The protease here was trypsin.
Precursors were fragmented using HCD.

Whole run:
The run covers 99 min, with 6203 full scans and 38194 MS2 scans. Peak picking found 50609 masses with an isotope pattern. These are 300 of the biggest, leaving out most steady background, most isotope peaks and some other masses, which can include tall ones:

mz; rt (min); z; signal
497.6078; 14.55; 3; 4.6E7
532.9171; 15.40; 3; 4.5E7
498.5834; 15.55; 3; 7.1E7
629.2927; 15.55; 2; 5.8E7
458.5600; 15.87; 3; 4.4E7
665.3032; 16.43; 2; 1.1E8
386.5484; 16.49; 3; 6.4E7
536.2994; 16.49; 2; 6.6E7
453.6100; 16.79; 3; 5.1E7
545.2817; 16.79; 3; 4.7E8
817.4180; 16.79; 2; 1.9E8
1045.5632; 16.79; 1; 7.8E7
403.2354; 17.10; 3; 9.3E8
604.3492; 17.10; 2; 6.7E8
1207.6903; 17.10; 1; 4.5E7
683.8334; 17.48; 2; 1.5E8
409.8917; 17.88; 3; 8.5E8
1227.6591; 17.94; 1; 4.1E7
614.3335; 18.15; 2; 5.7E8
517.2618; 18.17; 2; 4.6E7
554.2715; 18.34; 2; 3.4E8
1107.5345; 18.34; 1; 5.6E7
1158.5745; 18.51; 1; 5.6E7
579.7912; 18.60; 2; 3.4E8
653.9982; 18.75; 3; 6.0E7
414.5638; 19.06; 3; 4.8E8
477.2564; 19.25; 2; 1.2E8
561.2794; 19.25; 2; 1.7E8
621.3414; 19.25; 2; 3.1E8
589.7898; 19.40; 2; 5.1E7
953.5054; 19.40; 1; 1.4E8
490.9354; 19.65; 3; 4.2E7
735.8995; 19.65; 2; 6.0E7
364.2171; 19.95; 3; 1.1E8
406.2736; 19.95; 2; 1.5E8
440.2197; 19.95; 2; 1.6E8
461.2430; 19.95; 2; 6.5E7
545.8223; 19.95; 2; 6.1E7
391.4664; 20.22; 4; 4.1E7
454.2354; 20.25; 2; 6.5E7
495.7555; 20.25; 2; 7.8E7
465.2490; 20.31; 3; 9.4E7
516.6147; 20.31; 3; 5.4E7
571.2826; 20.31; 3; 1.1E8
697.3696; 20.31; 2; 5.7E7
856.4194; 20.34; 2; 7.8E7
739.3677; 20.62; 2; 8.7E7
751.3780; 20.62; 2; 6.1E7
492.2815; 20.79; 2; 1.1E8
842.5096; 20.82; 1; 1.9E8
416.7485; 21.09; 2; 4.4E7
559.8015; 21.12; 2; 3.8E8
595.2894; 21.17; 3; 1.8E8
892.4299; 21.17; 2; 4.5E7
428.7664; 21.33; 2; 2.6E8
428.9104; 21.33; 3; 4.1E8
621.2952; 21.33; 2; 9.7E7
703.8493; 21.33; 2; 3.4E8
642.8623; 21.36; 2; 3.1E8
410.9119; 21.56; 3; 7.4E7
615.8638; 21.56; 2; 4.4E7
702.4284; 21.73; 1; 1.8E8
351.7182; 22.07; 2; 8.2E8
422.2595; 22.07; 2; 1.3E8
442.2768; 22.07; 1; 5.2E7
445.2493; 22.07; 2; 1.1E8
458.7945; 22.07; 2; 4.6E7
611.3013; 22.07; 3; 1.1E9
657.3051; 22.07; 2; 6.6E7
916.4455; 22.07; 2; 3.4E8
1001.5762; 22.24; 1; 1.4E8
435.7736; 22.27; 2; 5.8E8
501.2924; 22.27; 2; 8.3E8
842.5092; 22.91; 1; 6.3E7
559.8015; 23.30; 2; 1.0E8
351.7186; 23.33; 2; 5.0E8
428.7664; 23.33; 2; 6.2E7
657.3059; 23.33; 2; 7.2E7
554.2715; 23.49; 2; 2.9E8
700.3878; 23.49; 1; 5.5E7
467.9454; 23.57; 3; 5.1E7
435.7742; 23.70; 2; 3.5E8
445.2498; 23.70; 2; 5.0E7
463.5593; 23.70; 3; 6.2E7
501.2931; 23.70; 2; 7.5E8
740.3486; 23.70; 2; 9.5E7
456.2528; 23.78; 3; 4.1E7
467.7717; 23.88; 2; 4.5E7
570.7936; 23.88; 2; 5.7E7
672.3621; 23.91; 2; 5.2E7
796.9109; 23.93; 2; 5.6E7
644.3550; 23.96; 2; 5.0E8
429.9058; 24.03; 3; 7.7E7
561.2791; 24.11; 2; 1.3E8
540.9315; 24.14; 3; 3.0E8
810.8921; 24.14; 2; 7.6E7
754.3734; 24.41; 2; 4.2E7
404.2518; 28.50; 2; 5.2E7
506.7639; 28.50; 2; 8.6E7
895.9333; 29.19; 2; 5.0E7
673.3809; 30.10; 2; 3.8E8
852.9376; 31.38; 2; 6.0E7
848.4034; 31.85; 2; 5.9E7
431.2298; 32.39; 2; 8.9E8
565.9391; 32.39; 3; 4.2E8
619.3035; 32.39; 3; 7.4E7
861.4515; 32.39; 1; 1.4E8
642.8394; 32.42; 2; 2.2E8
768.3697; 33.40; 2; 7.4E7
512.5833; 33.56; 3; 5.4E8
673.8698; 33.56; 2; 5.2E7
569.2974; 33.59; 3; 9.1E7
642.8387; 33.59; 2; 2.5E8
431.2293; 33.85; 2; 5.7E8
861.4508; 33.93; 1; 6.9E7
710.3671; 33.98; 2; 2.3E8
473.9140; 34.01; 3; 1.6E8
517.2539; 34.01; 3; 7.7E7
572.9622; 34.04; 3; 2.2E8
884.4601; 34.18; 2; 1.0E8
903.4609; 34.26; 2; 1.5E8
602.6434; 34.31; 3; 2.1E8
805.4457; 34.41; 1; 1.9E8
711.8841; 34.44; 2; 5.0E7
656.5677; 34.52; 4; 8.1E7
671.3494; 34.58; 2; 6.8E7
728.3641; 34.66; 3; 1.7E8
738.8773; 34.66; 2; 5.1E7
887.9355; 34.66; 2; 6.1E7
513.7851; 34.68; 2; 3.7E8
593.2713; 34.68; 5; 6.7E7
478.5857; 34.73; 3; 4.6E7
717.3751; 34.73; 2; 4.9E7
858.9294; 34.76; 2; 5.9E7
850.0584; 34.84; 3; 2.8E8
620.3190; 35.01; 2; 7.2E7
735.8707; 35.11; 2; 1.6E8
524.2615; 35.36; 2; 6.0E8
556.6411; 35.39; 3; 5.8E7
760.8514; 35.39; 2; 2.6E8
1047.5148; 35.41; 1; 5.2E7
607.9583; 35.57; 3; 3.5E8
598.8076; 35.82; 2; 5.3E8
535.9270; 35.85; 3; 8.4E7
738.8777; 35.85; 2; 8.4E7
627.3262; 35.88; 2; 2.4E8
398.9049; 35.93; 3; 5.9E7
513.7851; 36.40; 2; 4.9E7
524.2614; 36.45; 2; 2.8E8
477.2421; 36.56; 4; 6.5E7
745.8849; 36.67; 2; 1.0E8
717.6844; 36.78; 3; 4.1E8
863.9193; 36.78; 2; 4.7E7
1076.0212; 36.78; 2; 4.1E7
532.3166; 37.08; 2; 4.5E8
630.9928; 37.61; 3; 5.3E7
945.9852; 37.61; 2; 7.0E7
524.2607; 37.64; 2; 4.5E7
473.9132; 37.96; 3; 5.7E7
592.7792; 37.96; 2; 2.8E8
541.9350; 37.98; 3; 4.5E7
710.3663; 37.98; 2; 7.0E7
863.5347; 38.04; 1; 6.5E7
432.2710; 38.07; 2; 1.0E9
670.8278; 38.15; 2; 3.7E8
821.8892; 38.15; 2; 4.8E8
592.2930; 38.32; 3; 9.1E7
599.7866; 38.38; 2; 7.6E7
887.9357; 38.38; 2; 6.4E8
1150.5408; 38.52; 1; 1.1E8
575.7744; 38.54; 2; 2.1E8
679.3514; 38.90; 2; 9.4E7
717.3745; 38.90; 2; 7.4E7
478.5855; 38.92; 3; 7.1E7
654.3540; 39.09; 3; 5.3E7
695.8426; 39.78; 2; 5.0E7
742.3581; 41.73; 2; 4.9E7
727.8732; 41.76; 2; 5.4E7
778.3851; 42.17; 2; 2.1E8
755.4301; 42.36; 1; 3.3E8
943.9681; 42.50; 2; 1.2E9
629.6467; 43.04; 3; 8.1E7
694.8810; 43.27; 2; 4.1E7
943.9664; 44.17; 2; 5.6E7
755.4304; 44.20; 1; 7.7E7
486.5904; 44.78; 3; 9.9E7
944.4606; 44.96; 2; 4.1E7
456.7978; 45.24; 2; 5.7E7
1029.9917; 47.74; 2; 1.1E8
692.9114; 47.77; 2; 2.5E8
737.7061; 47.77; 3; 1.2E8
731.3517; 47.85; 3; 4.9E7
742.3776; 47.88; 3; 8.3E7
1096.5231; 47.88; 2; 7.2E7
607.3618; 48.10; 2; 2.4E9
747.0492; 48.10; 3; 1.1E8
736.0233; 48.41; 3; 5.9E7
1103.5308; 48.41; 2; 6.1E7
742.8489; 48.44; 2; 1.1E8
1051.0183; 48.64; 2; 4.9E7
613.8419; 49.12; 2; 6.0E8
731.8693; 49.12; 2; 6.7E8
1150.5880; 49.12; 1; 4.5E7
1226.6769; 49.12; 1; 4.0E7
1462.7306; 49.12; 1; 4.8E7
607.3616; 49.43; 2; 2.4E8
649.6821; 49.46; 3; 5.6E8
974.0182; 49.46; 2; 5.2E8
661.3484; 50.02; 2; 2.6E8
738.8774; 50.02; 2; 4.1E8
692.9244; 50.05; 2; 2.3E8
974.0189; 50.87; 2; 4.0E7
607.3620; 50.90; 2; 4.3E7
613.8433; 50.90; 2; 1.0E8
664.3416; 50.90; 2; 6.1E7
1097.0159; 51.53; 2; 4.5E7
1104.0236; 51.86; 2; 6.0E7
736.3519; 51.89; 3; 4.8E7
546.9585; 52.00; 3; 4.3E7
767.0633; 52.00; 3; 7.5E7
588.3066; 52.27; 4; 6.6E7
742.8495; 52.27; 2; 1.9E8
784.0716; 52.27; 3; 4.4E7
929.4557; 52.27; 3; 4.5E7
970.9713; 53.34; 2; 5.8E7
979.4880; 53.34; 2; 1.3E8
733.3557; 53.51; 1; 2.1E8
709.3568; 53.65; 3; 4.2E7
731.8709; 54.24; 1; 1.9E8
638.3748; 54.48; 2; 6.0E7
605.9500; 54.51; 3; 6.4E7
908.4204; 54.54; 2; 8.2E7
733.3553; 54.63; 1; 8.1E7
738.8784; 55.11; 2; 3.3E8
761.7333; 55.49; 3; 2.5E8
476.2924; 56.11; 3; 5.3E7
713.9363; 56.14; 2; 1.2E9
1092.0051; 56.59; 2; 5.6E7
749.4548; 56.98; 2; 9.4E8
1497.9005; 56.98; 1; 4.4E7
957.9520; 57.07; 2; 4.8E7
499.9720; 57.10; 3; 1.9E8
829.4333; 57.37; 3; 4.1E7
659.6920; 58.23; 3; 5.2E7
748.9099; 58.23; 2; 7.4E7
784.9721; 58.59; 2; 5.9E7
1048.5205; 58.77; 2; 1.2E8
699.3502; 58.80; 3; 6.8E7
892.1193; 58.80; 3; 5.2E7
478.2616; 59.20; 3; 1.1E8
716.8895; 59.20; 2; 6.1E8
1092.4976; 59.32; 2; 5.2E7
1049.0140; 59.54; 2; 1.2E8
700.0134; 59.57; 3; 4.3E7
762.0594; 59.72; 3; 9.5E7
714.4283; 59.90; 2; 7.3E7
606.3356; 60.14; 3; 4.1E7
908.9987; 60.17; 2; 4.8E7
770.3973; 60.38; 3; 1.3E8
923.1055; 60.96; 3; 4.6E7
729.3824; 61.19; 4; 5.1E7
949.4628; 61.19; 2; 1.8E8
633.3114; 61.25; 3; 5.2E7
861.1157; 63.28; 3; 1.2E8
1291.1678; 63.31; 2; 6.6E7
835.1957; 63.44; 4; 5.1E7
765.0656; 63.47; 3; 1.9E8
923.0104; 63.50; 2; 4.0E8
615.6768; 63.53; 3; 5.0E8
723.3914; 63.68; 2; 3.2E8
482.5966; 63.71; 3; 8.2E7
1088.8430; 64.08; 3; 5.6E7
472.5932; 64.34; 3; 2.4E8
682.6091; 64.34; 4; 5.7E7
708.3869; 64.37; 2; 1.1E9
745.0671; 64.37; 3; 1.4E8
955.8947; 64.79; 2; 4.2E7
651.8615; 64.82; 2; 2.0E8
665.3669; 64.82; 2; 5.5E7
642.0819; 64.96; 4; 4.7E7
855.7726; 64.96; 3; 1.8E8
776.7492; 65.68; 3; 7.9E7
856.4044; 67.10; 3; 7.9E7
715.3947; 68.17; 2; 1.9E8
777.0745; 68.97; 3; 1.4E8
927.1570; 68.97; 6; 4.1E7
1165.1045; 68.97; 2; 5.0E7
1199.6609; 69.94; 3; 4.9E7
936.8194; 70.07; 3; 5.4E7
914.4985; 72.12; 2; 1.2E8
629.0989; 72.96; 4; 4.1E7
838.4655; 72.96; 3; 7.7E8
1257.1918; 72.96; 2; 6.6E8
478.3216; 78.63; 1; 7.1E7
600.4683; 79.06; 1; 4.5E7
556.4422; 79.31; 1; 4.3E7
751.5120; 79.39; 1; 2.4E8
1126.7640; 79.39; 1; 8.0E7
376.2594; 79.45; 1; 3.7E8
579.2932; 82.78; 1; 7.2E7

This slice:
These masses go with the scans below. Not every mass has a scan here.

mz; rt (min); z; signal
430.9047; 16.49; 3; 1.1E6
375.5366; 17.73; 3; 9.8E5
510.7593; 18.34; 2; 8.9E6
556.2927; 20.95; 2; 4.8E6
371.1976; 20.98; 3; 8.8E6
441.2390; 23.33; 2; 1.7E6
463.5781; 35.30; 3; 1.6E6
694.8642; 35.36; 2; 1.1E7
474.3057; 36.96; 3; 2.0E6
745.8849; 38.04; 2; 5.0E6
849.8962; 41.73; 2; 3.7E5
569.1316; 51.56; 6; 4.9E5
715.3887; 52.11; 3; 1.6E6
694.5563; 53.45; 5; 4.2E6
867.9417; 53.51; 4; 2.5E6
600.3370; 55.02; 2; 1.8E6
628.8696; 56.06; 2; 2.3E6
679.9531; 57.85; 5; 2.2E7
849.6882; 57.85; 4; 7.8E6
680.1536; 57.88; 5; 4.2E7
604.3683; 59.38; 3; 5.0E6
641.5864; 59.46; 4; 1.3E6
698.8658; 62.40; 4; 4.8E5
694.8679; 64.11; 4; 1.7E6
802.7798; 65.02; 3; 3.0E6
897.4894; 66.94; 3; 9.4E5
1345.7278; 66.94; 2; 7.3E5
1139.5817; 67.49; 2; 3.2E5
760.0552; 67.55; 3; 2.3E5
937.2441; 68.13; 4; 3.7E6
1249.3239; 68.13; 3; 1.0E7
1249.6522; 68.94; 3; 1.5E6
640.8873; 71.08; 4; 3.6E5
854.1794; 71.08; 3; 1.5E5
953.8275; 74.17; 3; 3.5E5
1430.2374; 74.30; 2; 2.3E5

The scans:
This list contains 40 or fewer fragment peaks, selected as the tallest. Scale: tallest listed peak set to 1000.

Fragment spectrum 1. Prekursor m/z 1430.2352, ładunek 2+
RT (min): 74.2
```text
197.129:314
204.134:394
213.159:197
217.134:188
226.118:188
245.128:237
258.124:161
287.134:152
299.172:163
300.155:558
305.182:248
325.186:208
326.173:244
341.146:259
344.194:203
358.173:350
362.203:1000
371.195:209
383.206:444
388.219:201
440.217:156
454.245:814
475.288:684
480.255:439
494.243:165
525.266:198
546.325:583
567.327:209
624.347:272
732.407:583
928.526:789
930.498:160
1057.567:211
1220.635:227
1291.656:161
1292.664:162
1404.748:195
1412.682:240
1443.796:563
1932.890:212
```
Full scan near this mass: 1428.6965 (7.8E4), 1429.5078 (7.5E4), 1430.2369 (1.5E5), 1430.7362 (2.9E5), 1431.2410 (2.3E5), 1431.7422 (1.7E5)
Best candidate: AIADK[+43.0058]VSNWDNVVLAYEPVWAIGTGK [0.40]
Annotation: y_2 204.134; y_3 305.182; y_4 362.203; y_5 475.288; y_6 546.325; y_7 732.407; y_9 928.526; y_10 1057.567; y_11 1220.635; y_12 1291.656; y_13 1404.748; b_4 371.195; y_4-H2O 344.194; b_5-NH3 525.266; int PV 197.129; int VL 213.159; int WA 258.124; int DK[+43.0058] 287.134; int IAD 300.155; int EPV 326.173; int ADK[+43.0058] 358.173; int PVW 383.206; int PVWA 454.245; int PVWAI 567.327; int PVWAIG 624.347; y_12 M+1 1292.664

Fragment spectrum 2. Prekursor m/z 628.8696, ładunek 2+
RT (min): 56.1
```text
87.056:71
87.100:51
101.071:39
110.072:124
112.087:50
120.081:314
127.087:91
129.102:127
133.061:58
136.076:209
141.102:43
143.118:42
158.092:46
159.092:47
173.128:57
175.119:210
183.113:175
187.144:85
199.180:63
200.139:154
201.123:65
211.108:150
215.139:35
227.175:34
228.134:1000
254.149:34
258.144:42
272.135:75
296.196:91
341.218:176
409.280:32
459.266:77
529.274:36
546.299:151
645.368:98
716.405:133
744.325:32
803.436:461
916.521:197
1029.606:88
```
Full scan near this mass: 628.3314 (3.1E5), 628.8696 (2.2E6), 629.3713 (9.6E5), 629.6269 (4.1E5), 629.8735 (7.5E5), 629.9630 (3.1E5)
Best candidate: LNLLSAVSGLNR [0.99]
Annotation: y_1 175.119; y_4 459.266; y_5 546.299; y_6 645.368; y_7 716.405; y_8 803.436; y_9 916.521; y_10 1029.606; b_2 228.134; b_3 341.218; y_1-NH3 158.092; y_2-NH3 272.135; y_5-NH3 529.274; b_2-NH3 211.108; a_2 200.139; int LS-CO 173.128; int LS-H2O 183.113; int LL-CO 199.180; int LS 201.123; int LL 227.175; int SAV 258.144; immonium N 87.056; immonium R-NH3 112.087

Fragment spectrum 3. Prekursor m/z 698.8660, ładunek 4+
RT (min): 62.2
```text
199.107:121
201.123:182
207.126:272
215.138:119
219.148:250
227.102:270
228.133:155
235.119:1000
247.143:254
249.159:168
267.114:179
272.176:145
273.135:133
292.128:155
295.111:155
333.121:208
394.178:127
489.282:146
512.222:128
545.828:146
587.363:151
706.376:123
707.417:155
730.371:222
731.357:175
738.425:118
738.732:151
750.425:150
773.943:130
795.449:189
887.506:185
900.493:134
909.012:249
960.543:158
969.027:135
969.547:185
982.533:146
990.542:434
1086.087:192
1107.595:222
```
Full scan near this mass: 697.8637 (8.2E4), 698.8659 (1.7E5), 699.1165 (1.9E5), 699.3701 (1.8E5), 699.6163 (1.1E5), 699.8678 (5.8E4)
Best candidate: NAM[+15.9949]FVPHYNLNANSIIYALK[+43.0058]GRAR [0.20] / NAM[+15.9949]FVPHYNLNANSILYALK[+43.0058]GRAR [0.20]
Annotation for the first candidate: y_7^3 272.176; y_8^2 489.282; y_9^2 545.828; y_13^2 738.425; y_14^2 795.449; y_16^2 909.012; y_17^2 990.542; y_18^3 706.376; y_19^2 1107.595; y_19^3 738.732; b_3 333.121; y_8-NH3 960.543; y_16-NH3^2 900.493; int M[+15.9949]FV 394.178; int PHYN 512.222

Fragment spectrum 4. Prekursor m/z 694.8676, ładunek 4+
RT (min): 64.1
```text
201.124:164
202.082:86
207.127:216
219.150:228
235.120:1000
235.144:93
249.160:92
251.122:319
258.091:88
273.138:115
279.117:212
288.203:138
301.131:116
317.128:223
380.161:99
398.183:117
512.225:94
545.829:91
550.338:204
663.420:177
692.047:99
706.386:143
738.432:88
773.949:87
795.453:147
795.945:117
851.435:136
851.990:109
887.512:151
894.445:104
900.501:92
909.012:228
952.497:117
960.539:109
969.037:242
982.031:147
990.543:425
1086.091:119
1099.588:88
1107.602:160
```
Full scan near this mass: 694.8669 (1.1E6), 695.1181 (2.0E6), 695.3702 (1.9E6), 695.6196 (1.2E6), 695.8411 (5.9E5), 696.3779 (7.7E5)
Best candidate: NAMFVPHYNLNANSIIYALK[+43.0058]GRAR [0.20] / NAMFVPHYNLNANSILYALK[+43.0058]GRAR [0.20]
Annotation for the first candidate: y_9^2 545.829; y_13^2 738.432; y_14^2 795.453; y_15^2 851.990; y_16^2 909.012; y_17^2 990.543; y_18^3 706.386; y_19^2 1107.602; b_3 317.128; y_8-NH3 960.539; y_16-NH3^2 900.501; y_17-NH3^2 982.031; int PHY 398.183; int PHYN 512.225

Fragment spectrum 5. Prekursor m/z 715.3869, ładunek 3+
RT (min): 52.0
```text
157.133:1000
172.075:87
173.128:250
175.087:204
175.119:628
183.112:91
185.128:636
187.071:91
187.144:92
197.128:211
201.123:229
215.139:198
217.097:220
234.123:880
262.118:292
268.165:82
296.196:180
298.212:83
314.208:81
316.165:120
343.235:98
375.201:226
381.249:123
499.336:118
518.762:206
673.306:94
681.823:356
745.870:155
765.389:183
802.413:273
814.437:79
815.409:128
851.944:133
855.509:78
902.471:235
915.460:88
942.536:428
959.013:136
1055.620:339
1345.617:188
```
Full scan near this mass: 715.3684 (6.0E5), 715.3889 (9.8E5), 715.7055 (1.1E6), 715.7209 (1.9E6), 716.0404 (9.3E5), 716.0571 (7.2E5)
Best candidate: no reliable match

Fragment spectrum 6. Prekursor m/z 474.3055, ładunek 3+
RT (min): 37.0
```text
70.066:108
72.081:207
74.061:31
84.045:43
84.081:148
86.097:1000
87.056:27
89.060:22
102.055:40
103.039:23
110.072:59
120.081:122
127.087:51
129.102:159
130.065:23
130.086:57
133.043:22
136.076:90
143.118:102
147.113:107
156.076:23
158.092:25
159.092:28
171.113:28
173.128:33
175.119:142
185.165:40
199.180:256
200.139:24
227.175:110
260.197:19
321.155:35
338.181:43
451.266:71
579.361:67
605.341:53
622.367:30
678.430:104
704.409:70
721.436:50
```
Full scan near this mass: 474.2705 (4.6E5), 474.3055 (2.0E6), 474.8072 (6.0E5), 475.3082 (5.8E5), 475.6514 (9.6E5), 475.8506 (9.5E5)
Best candidate: KILHSVLLNQKK [0.90]
Annotation: y_1 147.113; y_1^2 74.061; b_5 579.361; b_6 678.430; y_1-H2O 129.102; y_1-NH3 130.086; int IL-CO 199.180; int IL 227.175; int LHS 338.181; int ILHS 451.266; immonium V 72.081; immonium Q-NH3 84.045; immonium K-NH3 84.081; immonium L/I 86.097; immonium N 87.056; immonium H 110.072

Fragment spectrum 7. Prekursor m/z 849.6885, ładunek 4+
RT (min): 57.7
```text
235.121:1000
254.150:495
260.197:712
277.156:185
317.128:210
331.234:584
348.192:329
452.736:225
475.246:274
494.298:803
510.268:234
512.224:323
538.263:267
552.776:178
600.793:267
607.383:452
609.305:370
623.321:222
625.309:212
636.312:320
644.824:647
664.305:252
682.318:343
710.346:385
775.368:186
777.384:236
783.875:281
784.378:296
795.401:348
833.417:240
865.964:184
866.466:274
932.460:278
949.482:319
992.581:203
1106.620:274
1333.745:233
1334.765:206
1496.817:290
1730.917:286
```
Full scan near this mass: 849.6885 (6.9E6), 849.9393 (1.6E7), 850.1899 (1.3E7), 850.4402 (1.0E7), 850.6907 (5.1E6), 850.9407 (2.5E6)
Best candidate: LSAEHGSLHK[+43.0058]NAMFVPHYNLNANSIIYALK [0.85]
Annotation: y_2 260.197; y_3 331.234; y_4 494.298; y_5 607.383; y_9 992.581; y_10 1106.620; y_12 1333.745; y_13 1496.817; y_15 1730.917; y_15^2 865.964; b_5 538.263; b_7 682.318; b_8 795.401; b_9 932.460; b_11^2 609.305; b_12^2 644.824; b_13^2 710.346; b_14^2 783.875; b_15^2 833.417; b_3-H2O 254.150; b_7-H2O 664.305; b_8-H2O 777.384; b_11-NH3^2 600.793; b_12-NH3^2 636.312; b_14-NH3^2 775.368; a_5 510.268; int PH 235.121; int IY 277.156; int NAM 317.128; int IYA 348.192; int PHYN 512.224; int PHYNL 625.309; b_14^2 M+1 784.378; y_15^2 M+1 866.466

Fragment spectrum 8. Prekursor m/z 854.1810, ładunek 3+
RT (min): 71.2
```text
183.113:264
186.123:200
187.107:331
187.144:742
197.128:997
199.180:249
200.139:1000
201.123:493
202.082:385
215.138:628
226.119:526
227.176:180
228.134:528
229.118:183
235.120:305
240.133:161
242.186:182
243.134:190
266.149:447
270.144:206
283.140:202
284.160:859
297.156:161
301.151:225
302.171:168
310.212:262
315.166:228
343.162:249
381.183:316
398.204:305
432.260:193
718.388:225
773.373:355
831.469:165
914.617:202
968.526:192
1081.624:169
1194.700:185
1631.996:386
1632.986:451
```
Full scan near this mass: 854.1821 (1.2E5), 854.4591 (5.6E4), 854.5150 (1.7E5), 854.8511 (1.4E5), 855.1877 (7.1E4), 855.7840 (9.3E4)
Best candidate: ITSVNSLTLPVLKLLHLSAQWVK [0.90]
Annotation: y_3 432.260; y_6 718.388; y_7 831.469; y_8 968.526; y_9 1081.624; y_10 1194.700; y_14 1631.996; b_2 215.138; b_3 302.171; b_2-H2O 197.128; b_3-H2O 284.160; a_2 187.144; int SVN-H2O 283.140; int NSL-H2O 297.156; int SVN 301.151; int LPV 310.212; int NSL 315.166; y_14 M+1 1632.986

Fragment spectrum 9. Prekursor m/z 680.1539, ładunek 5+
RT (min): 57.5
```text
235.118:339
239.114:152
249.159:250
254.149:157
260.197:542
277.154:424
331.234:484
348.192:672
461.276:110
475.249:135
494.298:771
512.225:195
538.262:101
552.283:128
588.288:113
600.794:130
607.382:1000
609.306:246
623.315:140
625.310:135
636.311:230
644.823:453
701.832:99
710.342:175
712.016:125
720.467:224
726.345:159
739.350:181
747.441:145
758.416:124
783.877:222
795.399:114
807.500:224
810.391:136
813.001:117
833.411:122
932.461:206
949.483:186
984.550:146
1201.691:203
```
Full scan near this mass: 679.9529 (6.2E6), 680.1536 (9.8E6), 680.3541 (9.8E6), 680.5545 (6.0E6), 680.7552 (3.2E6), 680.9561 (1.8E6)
Best candidate: no reliable match

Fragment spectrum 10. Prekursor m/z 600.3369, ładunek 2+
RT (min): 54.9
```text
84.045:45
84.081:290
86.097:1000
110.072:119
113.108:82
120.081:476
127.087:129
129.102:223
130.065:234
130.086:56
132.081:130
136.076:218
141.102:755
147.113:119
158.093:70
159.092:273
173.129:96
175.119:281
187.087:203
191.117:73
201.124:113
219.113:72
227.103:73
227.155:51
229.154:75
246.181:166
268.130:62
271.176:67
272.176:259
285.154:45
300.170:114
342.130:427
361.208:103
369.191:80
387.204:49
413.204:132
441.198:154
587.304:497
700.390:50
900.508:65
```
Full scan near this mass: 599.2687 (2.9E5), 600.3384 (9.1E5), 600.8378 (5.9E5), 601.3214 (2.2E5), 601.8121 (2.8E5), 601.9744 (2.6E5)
Best candidate: LWSLIPEDVK [0.99]
Annotation: y_1 147.113; y_2 246.181; y_3 361.208; y_5 587.304; y_6 700.390; y_8 900.508; b_2 300.170; b_3 387.204; y_1-H2O 129.102; y_1-NH3 130.086; y_2-NH3 229.154; b_3-H2O 369.191; a_2 272.176; int PED 342.130; int PEDV 441.198; immonium E-H2O 84.045; immonium K-NH3 84.081; immonium L/I 86.097; immonium W 159.092

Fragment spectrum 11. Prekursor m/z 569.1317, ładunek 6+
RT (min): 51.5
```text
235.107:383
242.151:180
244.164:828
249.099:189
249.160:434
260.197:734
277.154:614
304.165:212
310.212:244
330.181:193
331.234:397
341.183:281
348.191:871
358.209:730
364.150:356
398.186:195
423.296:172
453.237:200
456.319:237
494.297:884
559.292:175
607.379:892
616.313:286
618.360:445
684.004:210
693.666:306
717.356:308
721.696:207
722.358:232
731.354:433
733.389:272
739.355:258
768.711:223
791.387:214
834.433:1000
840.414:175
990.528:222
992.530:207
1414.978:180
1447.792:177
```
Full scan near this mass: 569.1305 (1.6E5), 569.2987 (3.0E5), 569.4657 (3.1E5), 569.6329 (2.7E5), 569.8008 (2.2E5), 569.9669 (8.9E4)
Best candidate: LSAEHGSLHK[+57.0215]NAMFVPHYNLNANSIIYALK [0.10] / LSAEH[+57.0215]GSLHKNAMFVPHYNLNANSIIYALK [0.10] / LSAEHGSLH[+57.0215]KNAMFVPHYNLNANSIIYALK [0.10] / [+57.0215]-LSAEHGSLHKNAMFVPHYNLNANSIIYALK [0.05]
Annotation for the first candidate: y_2 260.197; y_3 331.234; y_4 494.297; y_5 607.379; b_10^2 559.292; b_11^2 616.313; b_13^2 717.356; b_15^2 840.414; b_20^3 768.711; a_3 244.164; int IYA 348.191; int PHYNLN 739.355

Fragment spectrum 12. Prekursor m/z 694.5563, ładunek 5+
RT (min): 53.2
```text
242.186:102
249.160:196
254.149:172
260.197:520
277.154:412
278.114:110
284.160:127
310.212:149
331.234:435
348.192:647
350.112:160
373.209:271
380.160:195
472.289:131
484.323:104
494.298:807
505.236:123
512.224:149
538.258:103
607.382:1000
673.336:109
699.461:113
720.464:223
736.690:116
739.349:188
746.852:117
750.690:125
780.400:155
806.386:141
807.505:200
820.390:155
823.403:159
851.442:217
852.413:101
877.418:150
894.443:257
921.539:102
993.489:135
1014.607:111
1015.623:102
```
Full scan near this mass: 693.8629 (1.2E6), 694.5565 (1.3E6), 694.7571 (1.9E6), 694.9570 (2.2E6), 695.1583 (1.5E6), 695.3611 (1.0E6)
Best candidate: LSAEHGSLHK[+100.0160]NAM[+15.9949]FVPHYNLNANSIIYALK [0.35]
Annotation: y_2 260.197; y_3 331.234; y_4 494.298; y_5 607.382; y_6 720.464; y_7 807.505; y_8 921.539; b_5 538.258; b_12^2 673.336; b_13^2 746.852; b_14^2 820.390; b_19^3 750.690; y_2-H2O 242.186; b_3-H2O 254.149; int IY-CO 249.160; int IY 277.154; int YN 278.114; int IYA 348.192; int PHYN 512.224; int PHYNLN 739.349

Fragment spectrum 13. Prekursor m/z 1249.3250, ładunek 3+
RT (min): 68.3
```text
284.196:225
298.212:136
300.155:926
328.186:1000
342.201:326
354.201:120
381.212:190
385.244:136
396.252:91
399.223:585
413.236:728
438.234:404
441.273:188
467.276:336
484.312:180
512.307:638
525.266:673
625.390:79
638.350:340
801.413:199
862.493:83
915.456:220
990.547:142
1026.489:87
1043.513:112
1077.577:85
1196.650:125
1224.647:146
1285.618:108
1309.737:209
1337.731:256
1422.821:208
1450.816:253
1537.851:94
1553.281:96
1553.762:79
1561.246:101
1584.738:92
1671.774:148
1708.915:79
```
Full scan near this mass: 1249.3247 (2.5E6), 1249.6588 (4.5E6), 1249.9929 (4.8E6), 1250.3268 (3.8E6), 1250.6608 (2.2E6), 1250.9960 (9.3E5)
Best candidate: VLDLAIPVNRPGQLQSFLLSGNQNQQNYLSGFSK [0.90]
Annotation: y_3 381.212; y_4 438.234; y_5 525.266; y_6 638.350; y_7 801.413; y_8 915.456; y_9 1043.513; y_11 1285.618; y_14 1584.738; y_15 1671.774; b_3 328.186; b_4 441.273; b_5 512.307; b_6 625.390; y_9-NH3 1026.489; a_5 484.312; int LAI 298.212; int DLA 300.155; int LDL 342.201; int LDLA 413.236

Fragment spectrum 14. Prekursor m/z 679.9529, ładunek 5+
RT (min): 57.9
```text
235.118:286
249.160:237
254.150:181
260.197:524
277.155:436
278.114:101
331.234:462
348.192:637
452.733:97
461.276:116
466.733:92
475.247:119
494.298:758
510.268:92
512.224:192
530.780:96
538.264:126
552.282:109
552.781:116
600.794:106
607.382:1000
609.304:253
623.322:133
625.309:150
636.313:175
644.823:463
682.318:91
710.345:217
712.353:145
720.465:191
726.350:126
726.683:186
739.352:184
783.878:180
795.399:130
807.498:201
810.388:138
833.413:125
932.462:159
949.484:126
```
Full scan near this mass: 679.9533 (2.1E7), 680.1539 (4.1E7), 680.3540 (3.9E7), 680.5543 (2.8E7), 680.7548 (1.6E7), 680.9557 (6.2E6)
Same neutral mass as scan 7, in a different charge state and at about the same time. Recurring here: that scan's b_12^2, b_13^2, b_14^2, b_15^2, y_2, y_3, y_4 and y_5.
Best candidate: LSAEHGSLHK[+43.0058]NAMFVPHYNLNANSIIYALK [0.90]
Annotation: y_2 260.197; y_3 331.234; y_4 494.298; y_5 607.382; y_6 720.465; y_7 807.498; y_8^2 461.276; b_5 538.264; b_7 682.318; b_8 795.399; b_9 932.462; b_9^2 466.733; b_10^2 552.282; b_11^2 609.304; b_12^2 644.823; b_13^2 710.345; b_14^2 783.878; b_15^2 833.413; b_19^3 726.350; b_3-H2O 254.150; b_11-NH3^2 600.794; b_12-NH3^2 636.313; a_5 510.268; int PH 235.118; int IY-CO 249.160; int IY 277.155; int YN 278.114; int IYA 348.192; int PHYN 512.224; int PHYNL 625.309; int PHYNLN 739.352; b_10^2 M+1 552.781; b_19^3 M+1 726.683

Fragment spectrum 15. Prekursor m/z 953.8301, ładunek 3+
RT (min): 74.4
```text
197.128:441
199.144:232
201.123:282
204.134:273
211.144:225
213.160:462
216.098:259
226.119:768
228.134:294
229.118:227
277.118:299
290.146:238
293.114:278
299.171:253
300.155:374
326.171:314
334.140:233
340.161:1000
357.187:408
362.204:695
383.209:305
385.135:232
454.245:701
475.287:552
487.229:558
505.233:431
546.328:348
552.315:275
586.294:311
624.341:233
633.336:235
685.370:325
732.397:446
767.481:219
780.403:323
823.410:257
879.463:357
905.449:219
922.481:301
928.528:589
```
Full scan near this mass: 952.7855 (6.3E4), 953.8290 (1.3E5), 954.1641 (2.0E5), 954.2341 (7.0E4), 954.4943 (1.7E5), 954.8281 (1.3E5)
Best candidate: [+43.0058]-AIADKVSNWDNVVLAYEPVWAIGTGK [0.35]
Annotation: y_2 204.134; y_4 362.204; y_5 475.287; y_6 546.328; y_7 732.397; y_9 928.528; b_2 228.134; b_3 299.171; b_6-NH3 624.341; int GTG 216.098; int IAD 300.155; int EPV 326.171; int PVW 383.209; int PVWA 454.245; int VSNW 487.229

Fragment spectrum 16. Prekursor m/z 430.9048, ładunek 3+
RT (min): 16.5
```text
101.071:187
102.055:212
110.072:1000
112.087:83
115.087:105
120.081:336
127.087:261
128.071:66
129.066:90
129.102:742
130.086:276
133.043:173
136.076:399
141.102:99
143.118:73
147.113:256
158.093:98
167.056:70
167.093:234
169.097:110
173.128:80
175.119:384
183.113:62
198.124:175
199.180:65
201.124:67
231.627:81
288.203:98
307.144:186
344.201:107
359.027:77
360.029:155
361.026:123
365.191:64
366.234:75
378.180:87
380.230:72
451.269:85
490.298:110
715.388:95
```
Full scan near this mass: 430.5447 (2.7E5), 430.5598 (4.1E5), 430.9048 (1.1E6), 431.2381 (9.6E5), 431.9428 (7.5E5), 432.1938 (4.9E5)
Best candidate: [+57.0215]-VPAVHGPVVAC[+57.0215]K [0.25] / VPAVH[+57.0215]GPVVAC[+57.0215]K [0.10]
Annotation for the first candidate: y_1 147.113; y_2 307.144; y_3 378.180; b_7 715.388; y_1-NH3 130.086; a_1 129.102; int AVHG 365.191; immonium H 110.072; immonium C(cam) 133.043

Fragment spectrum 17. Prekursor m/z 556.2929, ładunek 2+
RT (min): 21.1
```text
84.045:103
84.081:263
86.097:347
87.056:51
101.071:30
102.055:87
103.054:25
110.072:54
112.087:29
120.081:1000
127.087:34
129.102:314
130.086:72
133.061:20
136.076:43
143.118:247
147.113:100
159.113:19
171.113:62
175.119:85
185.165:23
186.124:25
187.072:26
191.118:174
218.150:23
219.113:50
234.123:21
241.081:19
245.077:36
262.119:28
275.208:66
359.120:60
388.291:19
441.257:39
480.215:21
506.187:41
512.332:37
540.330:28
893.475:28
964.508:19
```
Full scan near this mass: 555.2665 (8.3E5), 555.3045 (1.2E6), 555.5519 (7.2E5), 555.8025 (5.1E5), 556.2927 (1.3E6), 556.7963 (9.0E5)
Best candidate: FADENFIKK [0.98]
Annotation: y_1 147.113; y_2 275.208; y_3 388.291; y_7 893.475; y_8 964.508; b_2 219.113; y_1-H2O 129.102; y_1-NH3 130.086; a_2 191.118; int AD 187.072; int NF-CO 234.123; int DE 245.077; int NF 262.119; int DEN 359.120; int DENF 506.187; immonium E-H2O 84.045; immonium K-NH3 84.081; immonium L/I 86.097; immonium N 87.056; immonium E 102.055; immonium F 120.081

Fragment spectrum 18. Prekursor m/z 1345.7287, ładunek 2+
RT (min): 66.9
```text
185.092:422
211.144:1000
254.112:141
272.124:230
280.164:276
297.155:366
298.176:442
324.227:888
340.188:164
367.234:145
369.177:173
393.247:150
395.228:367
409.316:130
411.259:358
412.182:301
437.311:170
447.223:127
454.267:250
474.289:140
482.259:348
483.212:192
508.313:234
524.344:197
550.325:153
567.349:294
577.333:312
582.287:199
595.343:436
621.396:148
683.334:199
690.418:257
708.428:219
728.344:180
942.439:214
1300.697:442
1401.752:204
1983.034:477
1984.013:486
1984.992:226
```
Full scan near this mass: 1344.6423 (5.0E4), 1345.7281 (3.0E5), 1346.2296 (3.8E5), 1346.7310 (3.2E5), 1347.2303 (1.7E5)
Best candidate: SPSPLLLPAQDAVTPLSETEAVDLVK [0.90]
Annotation: y_4 474.289; y_12 1300.697; y_13 1401.752; y_19 1983.034; b_2 185.092; b_3 272.124; b_4 369.177; b_5 482.259; b_6 595.343; b_7 708.428; b_3-H2O 254.112; b_6-H2O 577.333; b_7-H2O 690.418; a_5 454.267; a_6 567.349; int SPL-H2O 280.164; int PAQ 297.155; int SPL 298.176; int PLL 324.227; int PSPL 395.228; int SPLL 411.259; int PAQD 412.182; int PLLL 437.311; int PSPLL 508.313; int PAQDAV 582.287; int PSPLLL 621.396

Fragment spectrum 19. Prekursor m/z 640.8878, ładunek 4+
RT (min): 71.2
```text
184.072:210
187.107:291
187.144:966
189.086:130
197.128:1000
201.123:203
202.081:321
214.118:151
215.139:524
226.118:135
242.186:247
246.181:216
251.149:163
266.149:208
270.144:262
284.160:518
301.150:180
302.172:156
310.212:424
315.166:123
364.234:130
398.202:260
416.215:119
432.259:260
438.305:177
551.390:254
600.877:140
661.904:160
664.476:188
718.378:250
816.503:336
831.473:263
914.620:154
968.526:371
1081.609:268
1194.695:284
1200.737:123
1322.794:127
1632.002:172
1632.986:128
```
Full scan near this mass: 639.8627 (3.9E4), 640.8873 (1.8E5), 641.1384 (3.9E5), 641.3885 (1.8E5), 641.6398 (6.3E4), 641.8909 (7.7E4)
Same neutral mass as scan 8, at another charge and at about the same time. Shared peaks include scan 8's b_3, y_3, y_6, y_7, y_8, y_9, y_10 and y_14.
Best candidate: ITSVNSLTLPVLKLLHLSAQWVK [0.99]
Annotation: y_2 246.181; y_3 432.259; y_6 718.378; y_7 831.473; y_8 968.526; y_9 1081.609; y_10 1194.695; y_11 1322.794; y_11^2 661.904; y_14 1632.002; y_14^2 816.503; b_2 215.139; b_3 302.172; b_2-H2O 197.128; b_3-H2O 284.160; a_2 187.144; int NS-H2O 184.072; int SV 187.107; int TS 189.086; int SL 201.123; int NS 202.081; int VN 214.118; int LK 242.186; int LH 251.149; int SVN 301.150; int LPV 310.212; int NSL 315.166; int LLH 364.234; int NSLT 416.215; int PVLK 438.305; int PVLKL 551.390; int PVLKLL 664.476

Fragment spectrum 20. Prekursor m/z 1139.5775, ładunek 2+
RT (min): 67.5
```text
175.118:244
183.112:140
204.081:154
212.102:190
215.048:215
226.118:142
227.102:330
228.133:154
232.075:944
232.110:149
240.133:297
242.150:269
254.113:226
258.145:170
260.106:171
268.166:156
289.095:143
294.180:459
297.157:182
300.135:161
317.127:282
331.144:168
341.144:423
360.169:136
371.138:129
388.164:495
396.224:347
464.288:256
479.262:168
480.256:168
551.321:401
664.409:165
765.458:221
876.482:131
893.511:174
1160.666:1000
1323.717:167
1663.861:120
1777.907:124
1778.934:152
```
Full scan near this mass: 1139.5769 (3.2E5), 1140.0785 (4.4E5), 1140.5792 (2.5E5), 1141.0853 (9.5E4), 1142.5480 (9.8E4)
Best candidate: AC[+57.0215]VGIGGPENYPGIQTLSGLFK [0.99]
Annotation: y_2 294.180; y_4 464.288; y_5 551.321; y_6 664.409; y_7 765.458; y_8 893.511; y_11 1160.666; y_12 1323.717; y_15 1663.861; y_17 1777.907; b_2 232.075; b_3 331.144; b_4 388.164; y_8-NH3 876.482; a_2 204.081; a_4 360.169; int GGP 212.102; int PE 227.102; int GIG 228.133; int C[+57.0215]V-CO 232.110; int LSG-H2O 240.133; int IQ 242.150; int LSG 258.145; int C[+57.0215]V 260.106; int PGI 268.166; int C[+57.0215]VG 317.127; int PEN 341.144; int PGIQ 396.224

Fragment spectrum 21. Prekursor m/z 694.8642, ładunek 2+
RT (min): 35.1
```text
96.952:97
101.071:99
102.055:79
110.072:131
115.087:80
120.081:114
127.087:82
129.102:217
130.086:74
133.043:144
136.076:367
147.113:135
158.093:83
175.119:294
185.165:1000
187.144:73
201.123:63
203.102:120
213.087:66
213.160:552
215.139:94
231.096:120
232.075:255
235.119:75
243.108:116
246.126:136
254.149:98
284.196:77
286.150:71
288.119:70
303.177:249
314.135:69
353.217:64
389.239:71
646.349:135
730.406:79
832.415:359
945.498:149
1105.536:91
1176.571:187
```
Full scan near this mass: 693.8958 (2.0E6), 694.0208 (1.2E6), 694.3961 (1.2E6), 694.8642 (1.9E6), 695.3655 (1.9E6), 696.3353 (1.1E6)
Best candidate: VIAC[+57.0215]IGETLEQR [0.99]
Annotation: y_1 175.119; y_2 303.177; y_5 646.349; y_7 832.415; y_8 945.498; y_9 1105.536; y_10 1176.571; b_2 213.160; b_3 284.196; y_1-NH3 158.093; y_2-NH3 286.150; a_2 185.165; int TL-CO 187.144; int ET-CO 203.102; int ET-H2O 213.087; int TL 215.139; int ET 231.096; int AC[+57.0215] 232.075; int GET 288.119; immonium Q 101.071; immonium E 102.055; immonium C(cam) 133.043

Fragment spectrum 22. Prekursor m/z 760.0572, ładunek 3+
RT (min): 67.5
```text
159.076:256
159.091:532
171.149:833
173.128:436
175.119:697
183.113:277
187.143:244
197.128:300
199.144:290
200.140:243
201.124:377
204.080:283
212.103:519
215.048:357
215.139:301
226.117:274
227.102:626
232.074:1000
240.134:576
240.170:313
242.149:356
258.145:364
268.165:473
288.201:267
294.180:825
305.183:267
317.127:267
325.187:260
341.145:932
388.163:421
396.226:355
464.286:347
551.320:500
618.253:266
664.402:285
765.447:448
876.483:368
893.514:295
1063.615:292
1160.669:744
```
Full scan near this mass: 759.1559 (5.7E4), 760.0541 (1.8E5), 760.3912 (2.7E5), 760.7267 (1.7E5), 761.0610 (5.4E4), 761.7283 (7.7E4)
The same neutral mass as scan 20, in a different charge state and at about the same time. Recurring here: scan 20's b_4, y_2, y_4, y_5, y_6, y_7, y_8 and y_11.
Best candidate: AC[+57.0215]VGIGGPENYPGIQTLSGLFK [0.90]
Annotation: y_2 294.180; y_4 464.286; y_5 551.320; y_6 664.402; y_7 765.447; y_8 893.514; y_10 1063.615; y_11 1160.669; b_2 232.074; b_4 388.163; y_8-NH3 876.483; a_2 204.080; int GGP 212.103; int LSG-H2O 240.134; int LSG 258.145; int PGI 268.165; int C[+57.0215]VG 317.127; int IGGP 325.187; int PEN 341.145; int PGIQ 396.226

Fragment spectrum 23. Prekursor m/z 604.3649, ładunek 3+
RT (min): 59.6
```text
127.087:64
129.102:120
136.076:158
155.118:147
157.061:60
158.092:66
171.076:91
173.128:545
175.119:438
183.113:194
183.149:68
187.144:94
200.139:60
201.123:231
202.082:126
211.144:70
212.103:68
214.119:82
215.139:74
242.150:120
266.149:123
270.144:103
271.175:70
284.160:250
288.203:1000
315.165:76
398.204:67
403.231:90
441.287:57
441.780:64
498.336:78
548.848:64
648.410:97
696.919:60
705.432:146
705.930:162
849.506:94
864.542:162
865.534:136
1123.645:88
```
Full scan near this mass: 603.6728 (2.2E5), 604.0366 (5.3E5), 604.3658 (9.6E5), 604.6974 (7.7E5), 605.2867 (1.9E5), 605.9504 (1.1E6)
Best candidate: ISTVNSLTLPILRN[+0.9840]LR [0.98]
Annotation: y_1 175.119; y_2 288.203; y_3 403.231; y_7^2 441.780; y_9^2 548.848; y_12^2 705.930; y_15^2 849.506; b_2 201.123; y_1-NH3 158.092; y_2-NH3 271.175; y_7-NH3 865.534; y_12-H2O^2 696.919; b_2-H2O 183.113; b_3-H2O 284.160; a_2 173.128; int LP-CO 183.149; int LT-CO 187.144; int NS 202.082; int LP 211.144; int VN 214.119; int LT 215.139; int TVN 315.165

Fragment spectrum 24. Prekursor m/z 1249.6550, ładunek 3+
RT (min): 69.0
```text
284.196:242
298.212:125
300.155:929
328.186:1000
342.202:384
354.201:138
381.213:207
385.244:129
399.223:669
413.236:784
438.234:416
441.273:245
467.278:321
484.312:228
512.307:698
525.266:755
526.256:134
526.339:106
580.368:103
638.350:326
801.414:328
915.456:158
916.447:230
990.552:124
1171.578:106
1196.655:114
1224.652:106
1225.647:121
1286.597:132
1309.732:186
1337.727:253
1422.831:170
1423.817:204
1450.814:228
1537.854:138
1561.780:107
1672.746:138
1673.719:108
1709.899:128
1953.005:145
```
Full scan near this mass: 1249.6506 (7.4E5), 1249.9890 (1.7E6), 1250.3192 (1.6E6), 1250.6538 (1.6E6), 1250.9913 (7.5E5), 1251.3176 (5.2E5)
Compared with scan 13, the neutral mass is about 0.99 Da heavier. Shared peaks include scan 13's b_4, b_5, y_3, y_4, y_5, y_6, y_7 and y_8. Moved by the same mass: that scan's y_11 to 1286.597, y_15 to 1672.746.
Best candidate: VLDLAIPVNRPGQLQSFLLSGNQN[+0.9840]QQNYLSGFSK [0.70]
Annotation: y_3 381.213; y_4 438.234; y_5 525.266; y_6 638.350; y_7 801.414; y_8 915.456; y_10 1171.578; y_11 1286.597; y_15 1672.746; y_28^2 1561.780; b_3 328.186; b_4 441.273; b_5 512.307; a_5 484.312; int LAI 298.212; int DLA 300.155; int LDL 342.202; int LDLA 413.236

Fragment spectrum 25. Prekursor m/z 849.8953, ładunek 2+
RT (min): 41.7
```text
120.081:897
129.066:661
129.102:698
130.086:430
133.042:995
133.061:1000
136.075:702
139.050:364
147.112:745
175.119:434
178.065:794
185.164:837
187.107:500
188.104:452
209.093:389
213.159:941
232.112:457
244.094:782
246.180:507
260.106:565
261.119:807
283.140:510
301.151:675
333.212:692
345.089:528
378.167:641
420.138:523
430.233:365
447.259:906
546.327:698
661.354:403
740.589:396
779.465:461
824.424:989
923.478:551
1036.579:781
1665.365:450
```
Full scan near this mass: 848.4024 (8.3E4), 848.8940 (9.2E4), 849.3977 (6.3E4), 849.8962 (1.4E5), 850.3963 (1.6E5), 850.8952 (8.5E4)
Best candidate: GADC[+57.0215]C[+57.0215]VLVYDVNSVK [0.99]
Annotation: y_1 147.112; y_2 246.180; y_3 333.212; y_4 447.259; y_5 546.327; y_6 661.354; y_7 824.424; y_8 923.478; y_9 1036.579; b_2 129.066; b_3 244.094; y_1-H2O 129.102; y_1-NH3 130.086; y_4-NH3 430.233; int VNS-H2O 283.140; int VNS 301.151; int VYD 378.167; int C[+57.0215]C[+57.0215]V 420.138; immonium C(cam) 133.042; immonium Y 136.075

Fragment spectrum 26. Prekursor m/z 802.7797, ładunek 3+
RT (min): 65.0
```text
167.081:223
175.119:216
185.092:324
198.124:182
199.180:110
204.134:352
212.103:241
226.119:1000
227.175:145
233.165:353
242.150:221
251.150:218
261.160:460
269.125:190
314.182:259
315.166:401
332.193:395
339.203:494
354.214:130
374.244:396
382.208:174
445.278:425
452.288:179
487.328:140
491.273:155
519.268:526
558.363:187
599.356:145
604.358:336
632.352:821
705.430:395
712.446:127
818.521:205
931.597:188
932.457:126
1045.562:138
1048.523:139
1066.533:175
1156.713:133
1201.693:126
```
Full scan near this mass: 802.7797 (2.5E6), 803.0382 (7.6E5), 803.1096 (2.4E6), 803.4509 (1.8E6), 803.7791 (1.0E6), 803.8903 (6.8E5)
Best candidate: PNGLHLPSYSPSPQLIFIIQGK [0.99]
Annotation: y_2 204.134; y_3 332.193; y_4 445.278; y_5 558.363; y_6 705.430; y_7 818.521; y_8 931.597; y_10 1156.713; b_2 212.103; b_3 269.125; b_4 382.208; b_5 519.268; b_6 632.352; b_10 1066.533; y_3-H2O 314.182; y_3-NH3 315.166; b_10-H2O 1048.523; a_4 354.214; a_5 491.273; a_6 604.358; int PS-H2O 167.081; int PS 185.092; int PQ-CO 198.124; int LI-CO 199.180; int PQ 226.119; int LI 227.175; int IF-CO 233.165; int QL 242.150; int LH 251.150; int IF 261.160; int PQL 339.203; int LIF 374.244; int PQLI 452.288; int LIFI 487.328; int PQLIF 599.356

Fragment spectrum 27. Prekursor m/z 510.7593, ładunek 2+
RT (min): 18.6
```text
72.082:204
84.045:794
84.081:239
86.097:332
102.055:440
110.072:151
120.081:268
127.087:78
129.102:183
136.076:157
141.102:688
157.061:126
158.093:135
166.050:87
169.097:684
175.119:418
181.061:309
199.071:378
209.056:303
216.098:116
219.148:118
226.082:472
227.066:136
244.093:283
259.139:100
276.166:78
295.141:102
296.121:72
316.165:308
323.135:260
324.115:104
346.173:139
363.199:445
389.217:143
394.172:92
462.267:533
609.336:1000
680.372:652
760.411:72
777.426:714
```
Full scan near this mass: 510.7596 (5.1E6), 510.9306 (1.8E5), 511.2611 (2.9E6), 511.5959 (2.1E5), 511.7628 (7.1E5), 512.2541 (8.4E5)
Best candidate: ENPAFVSTR [0.99]
Annotation: y_1 175.119; y_2 276.166; y_3 363.199; y_4 462.267; y_5 609.336; y_6 680.372; y_7 777.426; y_7^2 389.217; b_2 244.093; y_1-NH3 158.093; y_2-NH3 259.139; y_3-NH3 346.173; b_2-H2O 226.082; b_2-NH3 227.066; b_3-H2O 323.135; b_3-NH3 324.115; b_4-H2O 394.172; a_1 102.055; a_2 216.098; int PA-CO 141.102; int PA 169.097; int PAF 316.165; immonium V 72.082; immonium E-H2O 84.045; immonium F 120.081

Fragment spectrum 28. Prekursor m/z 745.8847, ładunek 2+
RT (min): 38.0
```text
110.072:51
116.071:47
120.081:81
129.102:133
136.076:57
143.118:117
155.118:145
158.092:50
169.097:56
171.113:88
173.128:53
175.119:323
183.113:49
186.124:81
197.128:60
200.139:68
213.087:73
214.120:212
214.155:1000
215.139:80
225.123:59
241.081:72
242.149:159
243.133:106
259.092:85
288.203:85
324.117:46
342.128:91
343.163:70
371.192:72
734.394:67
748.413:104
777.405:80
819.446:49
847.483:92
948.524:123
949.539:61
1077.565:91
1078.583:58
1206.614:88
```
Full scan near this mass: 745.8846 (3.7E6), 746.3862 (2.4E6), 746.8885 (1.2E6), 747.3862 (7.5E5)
Best candidate: NGLEETIC[+57.0215]SAKIR [0.99]
Annotation: y_1 175.119; y_2 288.203; y_6 734.394; y_7 847.483; y_8 948.524; y_9 1077.565; y_10 1206.614; y_1-NH3 158.092

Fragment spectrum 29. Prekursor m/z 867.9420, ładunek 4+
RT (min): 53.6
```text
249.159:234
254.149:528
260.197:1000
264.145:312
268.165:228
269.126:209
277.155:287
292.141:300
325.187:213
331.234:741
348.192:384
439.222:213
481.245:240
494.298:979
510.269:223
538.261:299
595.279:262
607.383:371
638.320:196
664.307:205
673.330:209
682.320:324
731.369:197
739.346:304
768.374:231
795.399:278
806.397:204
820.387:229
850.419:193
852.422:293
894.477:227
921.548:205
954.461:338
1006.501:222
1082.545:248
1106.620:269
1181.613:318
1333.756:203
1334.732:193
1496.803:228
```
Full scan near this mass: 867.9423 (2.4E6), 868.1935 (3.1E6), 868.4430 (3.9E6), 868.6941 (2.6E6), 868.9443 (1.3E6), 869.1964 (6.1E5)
Best candidate: LSAEHGSLHK[+100.0160]NAM[+15.9949]FVPHYNLNANSIIYALK [0.35]
Annotation: y_2 260.197; y_3 331.234; y_4 494.298; y_5 607.383; y_8 921.548; y_10 1106.620; y_12 1333.756; y_13 1496.803; b_5 538.261; b_6 595.279; b_7 682.320; b_8 795.399; b_12^2 673.330; b_14^2 820.387; b_3-H2O 254.149; b_7-H2O 664.307; a_5 510.269; int IY-CO 249.159; int IY 277.155; int IYA 348.192

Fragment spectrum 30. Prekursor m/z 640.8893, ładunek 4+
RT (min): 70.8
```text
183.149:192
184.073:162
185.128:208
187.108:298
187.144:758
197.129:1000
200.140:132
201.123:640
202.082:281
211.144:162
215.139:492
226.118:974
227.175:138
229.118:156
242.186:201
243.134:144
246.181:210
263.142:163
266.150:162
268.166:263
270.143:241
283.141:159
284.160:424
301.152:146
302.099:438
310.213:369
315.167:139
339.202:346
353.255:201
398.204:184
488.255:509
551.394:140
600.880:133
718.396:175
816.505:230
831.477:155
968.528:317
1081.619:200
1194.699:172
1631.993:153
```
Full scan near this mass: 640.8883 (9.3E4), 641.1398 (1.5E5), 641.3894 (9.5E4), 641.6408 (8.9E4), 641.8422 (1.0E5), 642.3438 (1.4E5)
The same precursor as scan 19 and at about the same time. Recurring here: that scan's b_2, y_2, y_7, y_8, y_9, y_10, y_14 and y_14^2.
Best candidate: ITSVNSLTLPVLKLLHLSAQWVK [0.90]
Annotation: y_2 246.181; y_6 718.396; y_7 831.477; y_8 968.528; y_9 1081.619; y_10 1194.699; y_14 1631.993; y_14^2 816.505; b_2 215.139; b_2-H2O 197.129; b_3-H2O 284.160; a_2 187.144; int SVN-H2O 283.141; int SVN 301.152; int LPV 310.213; int NSL 315.167; int PVLKL 551.394

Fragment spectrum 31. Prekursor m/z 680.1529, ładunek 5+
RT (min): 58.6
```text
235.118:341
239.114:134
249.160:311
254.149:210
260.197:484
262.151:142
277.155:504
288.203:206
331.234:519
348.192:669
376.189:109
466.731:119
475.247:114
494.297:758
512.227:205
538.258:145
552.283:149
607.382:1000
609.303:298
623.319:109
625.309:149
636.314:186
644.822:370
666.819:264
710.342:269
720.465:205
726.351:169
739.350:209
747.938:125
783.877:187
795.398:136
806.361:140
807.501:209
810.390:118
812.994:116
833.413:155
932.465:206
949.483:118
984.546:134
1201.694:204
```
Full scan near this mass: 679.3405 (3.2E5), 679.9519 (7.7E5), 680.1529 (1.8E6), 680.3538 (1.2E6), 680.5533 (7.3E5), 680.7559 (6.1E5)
Best candidate: none found

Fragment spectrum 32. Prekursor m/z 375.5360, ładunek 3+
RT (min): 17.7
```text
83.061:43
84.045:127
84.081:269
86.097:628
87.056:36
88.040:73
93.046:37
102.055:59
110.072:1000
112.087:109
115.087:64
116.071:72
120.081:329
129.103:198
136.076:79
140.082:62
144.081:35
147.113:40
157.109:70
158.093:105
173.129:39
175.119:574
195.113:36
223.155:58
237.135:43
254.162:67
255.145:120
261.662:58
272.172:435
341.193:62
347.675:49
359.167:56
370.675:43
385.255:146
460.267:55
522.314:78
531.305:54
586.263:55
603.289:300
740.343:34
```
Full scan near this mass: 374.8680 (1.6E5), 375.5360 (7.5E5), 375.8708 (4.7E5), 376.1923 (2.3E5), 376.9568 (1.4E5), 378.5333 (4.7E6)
Best candidate: RPSFDHIPR [0.99]
Annotation: y_1 175.119; y_2 272.172; y_3 385.255; y_4 522.314; y_4^2 261.662; b_2 254.162; b_3 341.193; b_5 603.289; b_6 740.343; b_6^2 370.675; y_1-H2O 157.109; y_1-NH3 158.093; y_2-NH3 255.145; b_2-NH3 237.135; b_5-NH3 586.263; immonium L/I 86.097; immonium D 88.040; immonium H 110.072; immonium R-NH3 112.087; immonium F 120.081

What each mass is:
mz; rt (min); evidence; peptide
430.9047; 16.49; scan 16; [+57.0215]-VPAVHGPVVAC[+57.0215]K (only a guess)
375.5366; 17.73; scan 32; RPSFDHIPR
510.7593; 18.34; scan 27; ENPAFVSTR
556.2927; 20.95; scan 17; FADENFIKK
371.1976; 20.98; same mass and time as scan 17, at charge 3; FADENFIKK
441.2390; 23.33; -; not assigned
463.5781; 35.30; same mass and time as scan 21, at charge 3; VIAC[+57.0215]IGETLEQR
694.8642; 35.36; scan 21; VIAC[+57.0215]IGETLEQR
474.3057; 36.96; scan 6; KILHSVLLNQKK
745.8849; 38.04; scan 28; NGLEETIC[+57.0215]SAKIR
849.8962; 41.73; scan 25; GADC[+57.0215]C[+57.0215]VLVYDVNSVK
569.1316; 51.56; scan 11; LSAEHGSLHK[+57.0215]NAMFVPHYNLNANSIIYALK (only a guess)
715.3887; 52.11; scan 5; not assigned
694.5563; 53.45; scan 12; LSAEHGSLHK[+100.0160]NAM[+15.9949]FVPHYNLNANSIIYALK (only a guess)
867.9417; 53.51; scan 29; LSAEHGSLHK[+100.0160]NAM[+15.9949]FVPHYNLNANSIIYALK (only a guess)
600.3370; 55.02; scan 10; LWSLIPEDVK
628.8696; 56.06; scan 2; LNLLSAVSGLNR
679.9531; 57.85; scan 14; LSAEHGSLHK[+43.0058]NAMFVPHYNLNANSIIYALK
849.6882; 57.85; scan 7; LSAEHGSLHK[+43.0058]NAMFVPHYNLNANSIIYALK
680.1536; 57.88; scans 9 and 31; not assigned
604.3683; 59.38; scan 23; ISTVNSLTLPILRN[+0.9840]LR
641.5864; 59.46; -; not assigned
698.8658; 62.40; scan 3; NAM[+15.9949]FVPHYNLNANSIIYALK[+43.0058]GRAR (only a guess)
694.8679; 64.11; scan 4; NAMFVPHYNLNANSIIYALK[+43.0058]GRAR (only a guess)
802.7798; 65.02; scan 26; PNGLHLPSYSPSPQLIFIIQGK
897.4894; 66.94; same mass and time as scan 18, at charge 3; SPSPLLLPAQDAVTPLSETEAVDLVK
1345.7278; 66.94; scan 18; SPSPLLLPAQDAVTPLSETEAVDLVK
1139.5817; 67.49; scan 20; AC[+57.0215]VGIGGPENYPGIQTLSGLFK
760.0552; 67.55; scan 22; AC[+57.0215]VGIGGPENYPGIQTLSGLFK
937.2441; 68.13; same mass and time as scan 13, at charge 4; VLDLAIPVNRPGQLQSFLLSGNQNQQNYLSGFSK
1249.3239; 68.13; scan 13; VLDLAIPVNRPGQLQSFLLSGNQNQQNYLSGFSK
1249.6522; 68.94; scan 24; VLDLAIPVNRPGQLQSFLLSGNQN[+0.9840]QQNYLSGFSK (uncertain)
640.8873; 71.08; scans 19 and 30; ITSVNSLTLPVLKLLHLSAQWVK
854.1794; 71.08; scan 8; ITSVNSLTLPVLKLLHLSAQWVK
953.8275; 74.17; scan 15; [+43.0058]-AIADKVSNWDNVVLAYEPVWAIGTGK (only a guess)
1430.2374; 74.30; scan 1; AIADK[+43.0058]VSNWDNVVLAYEPVWAIGTGK (only a guess)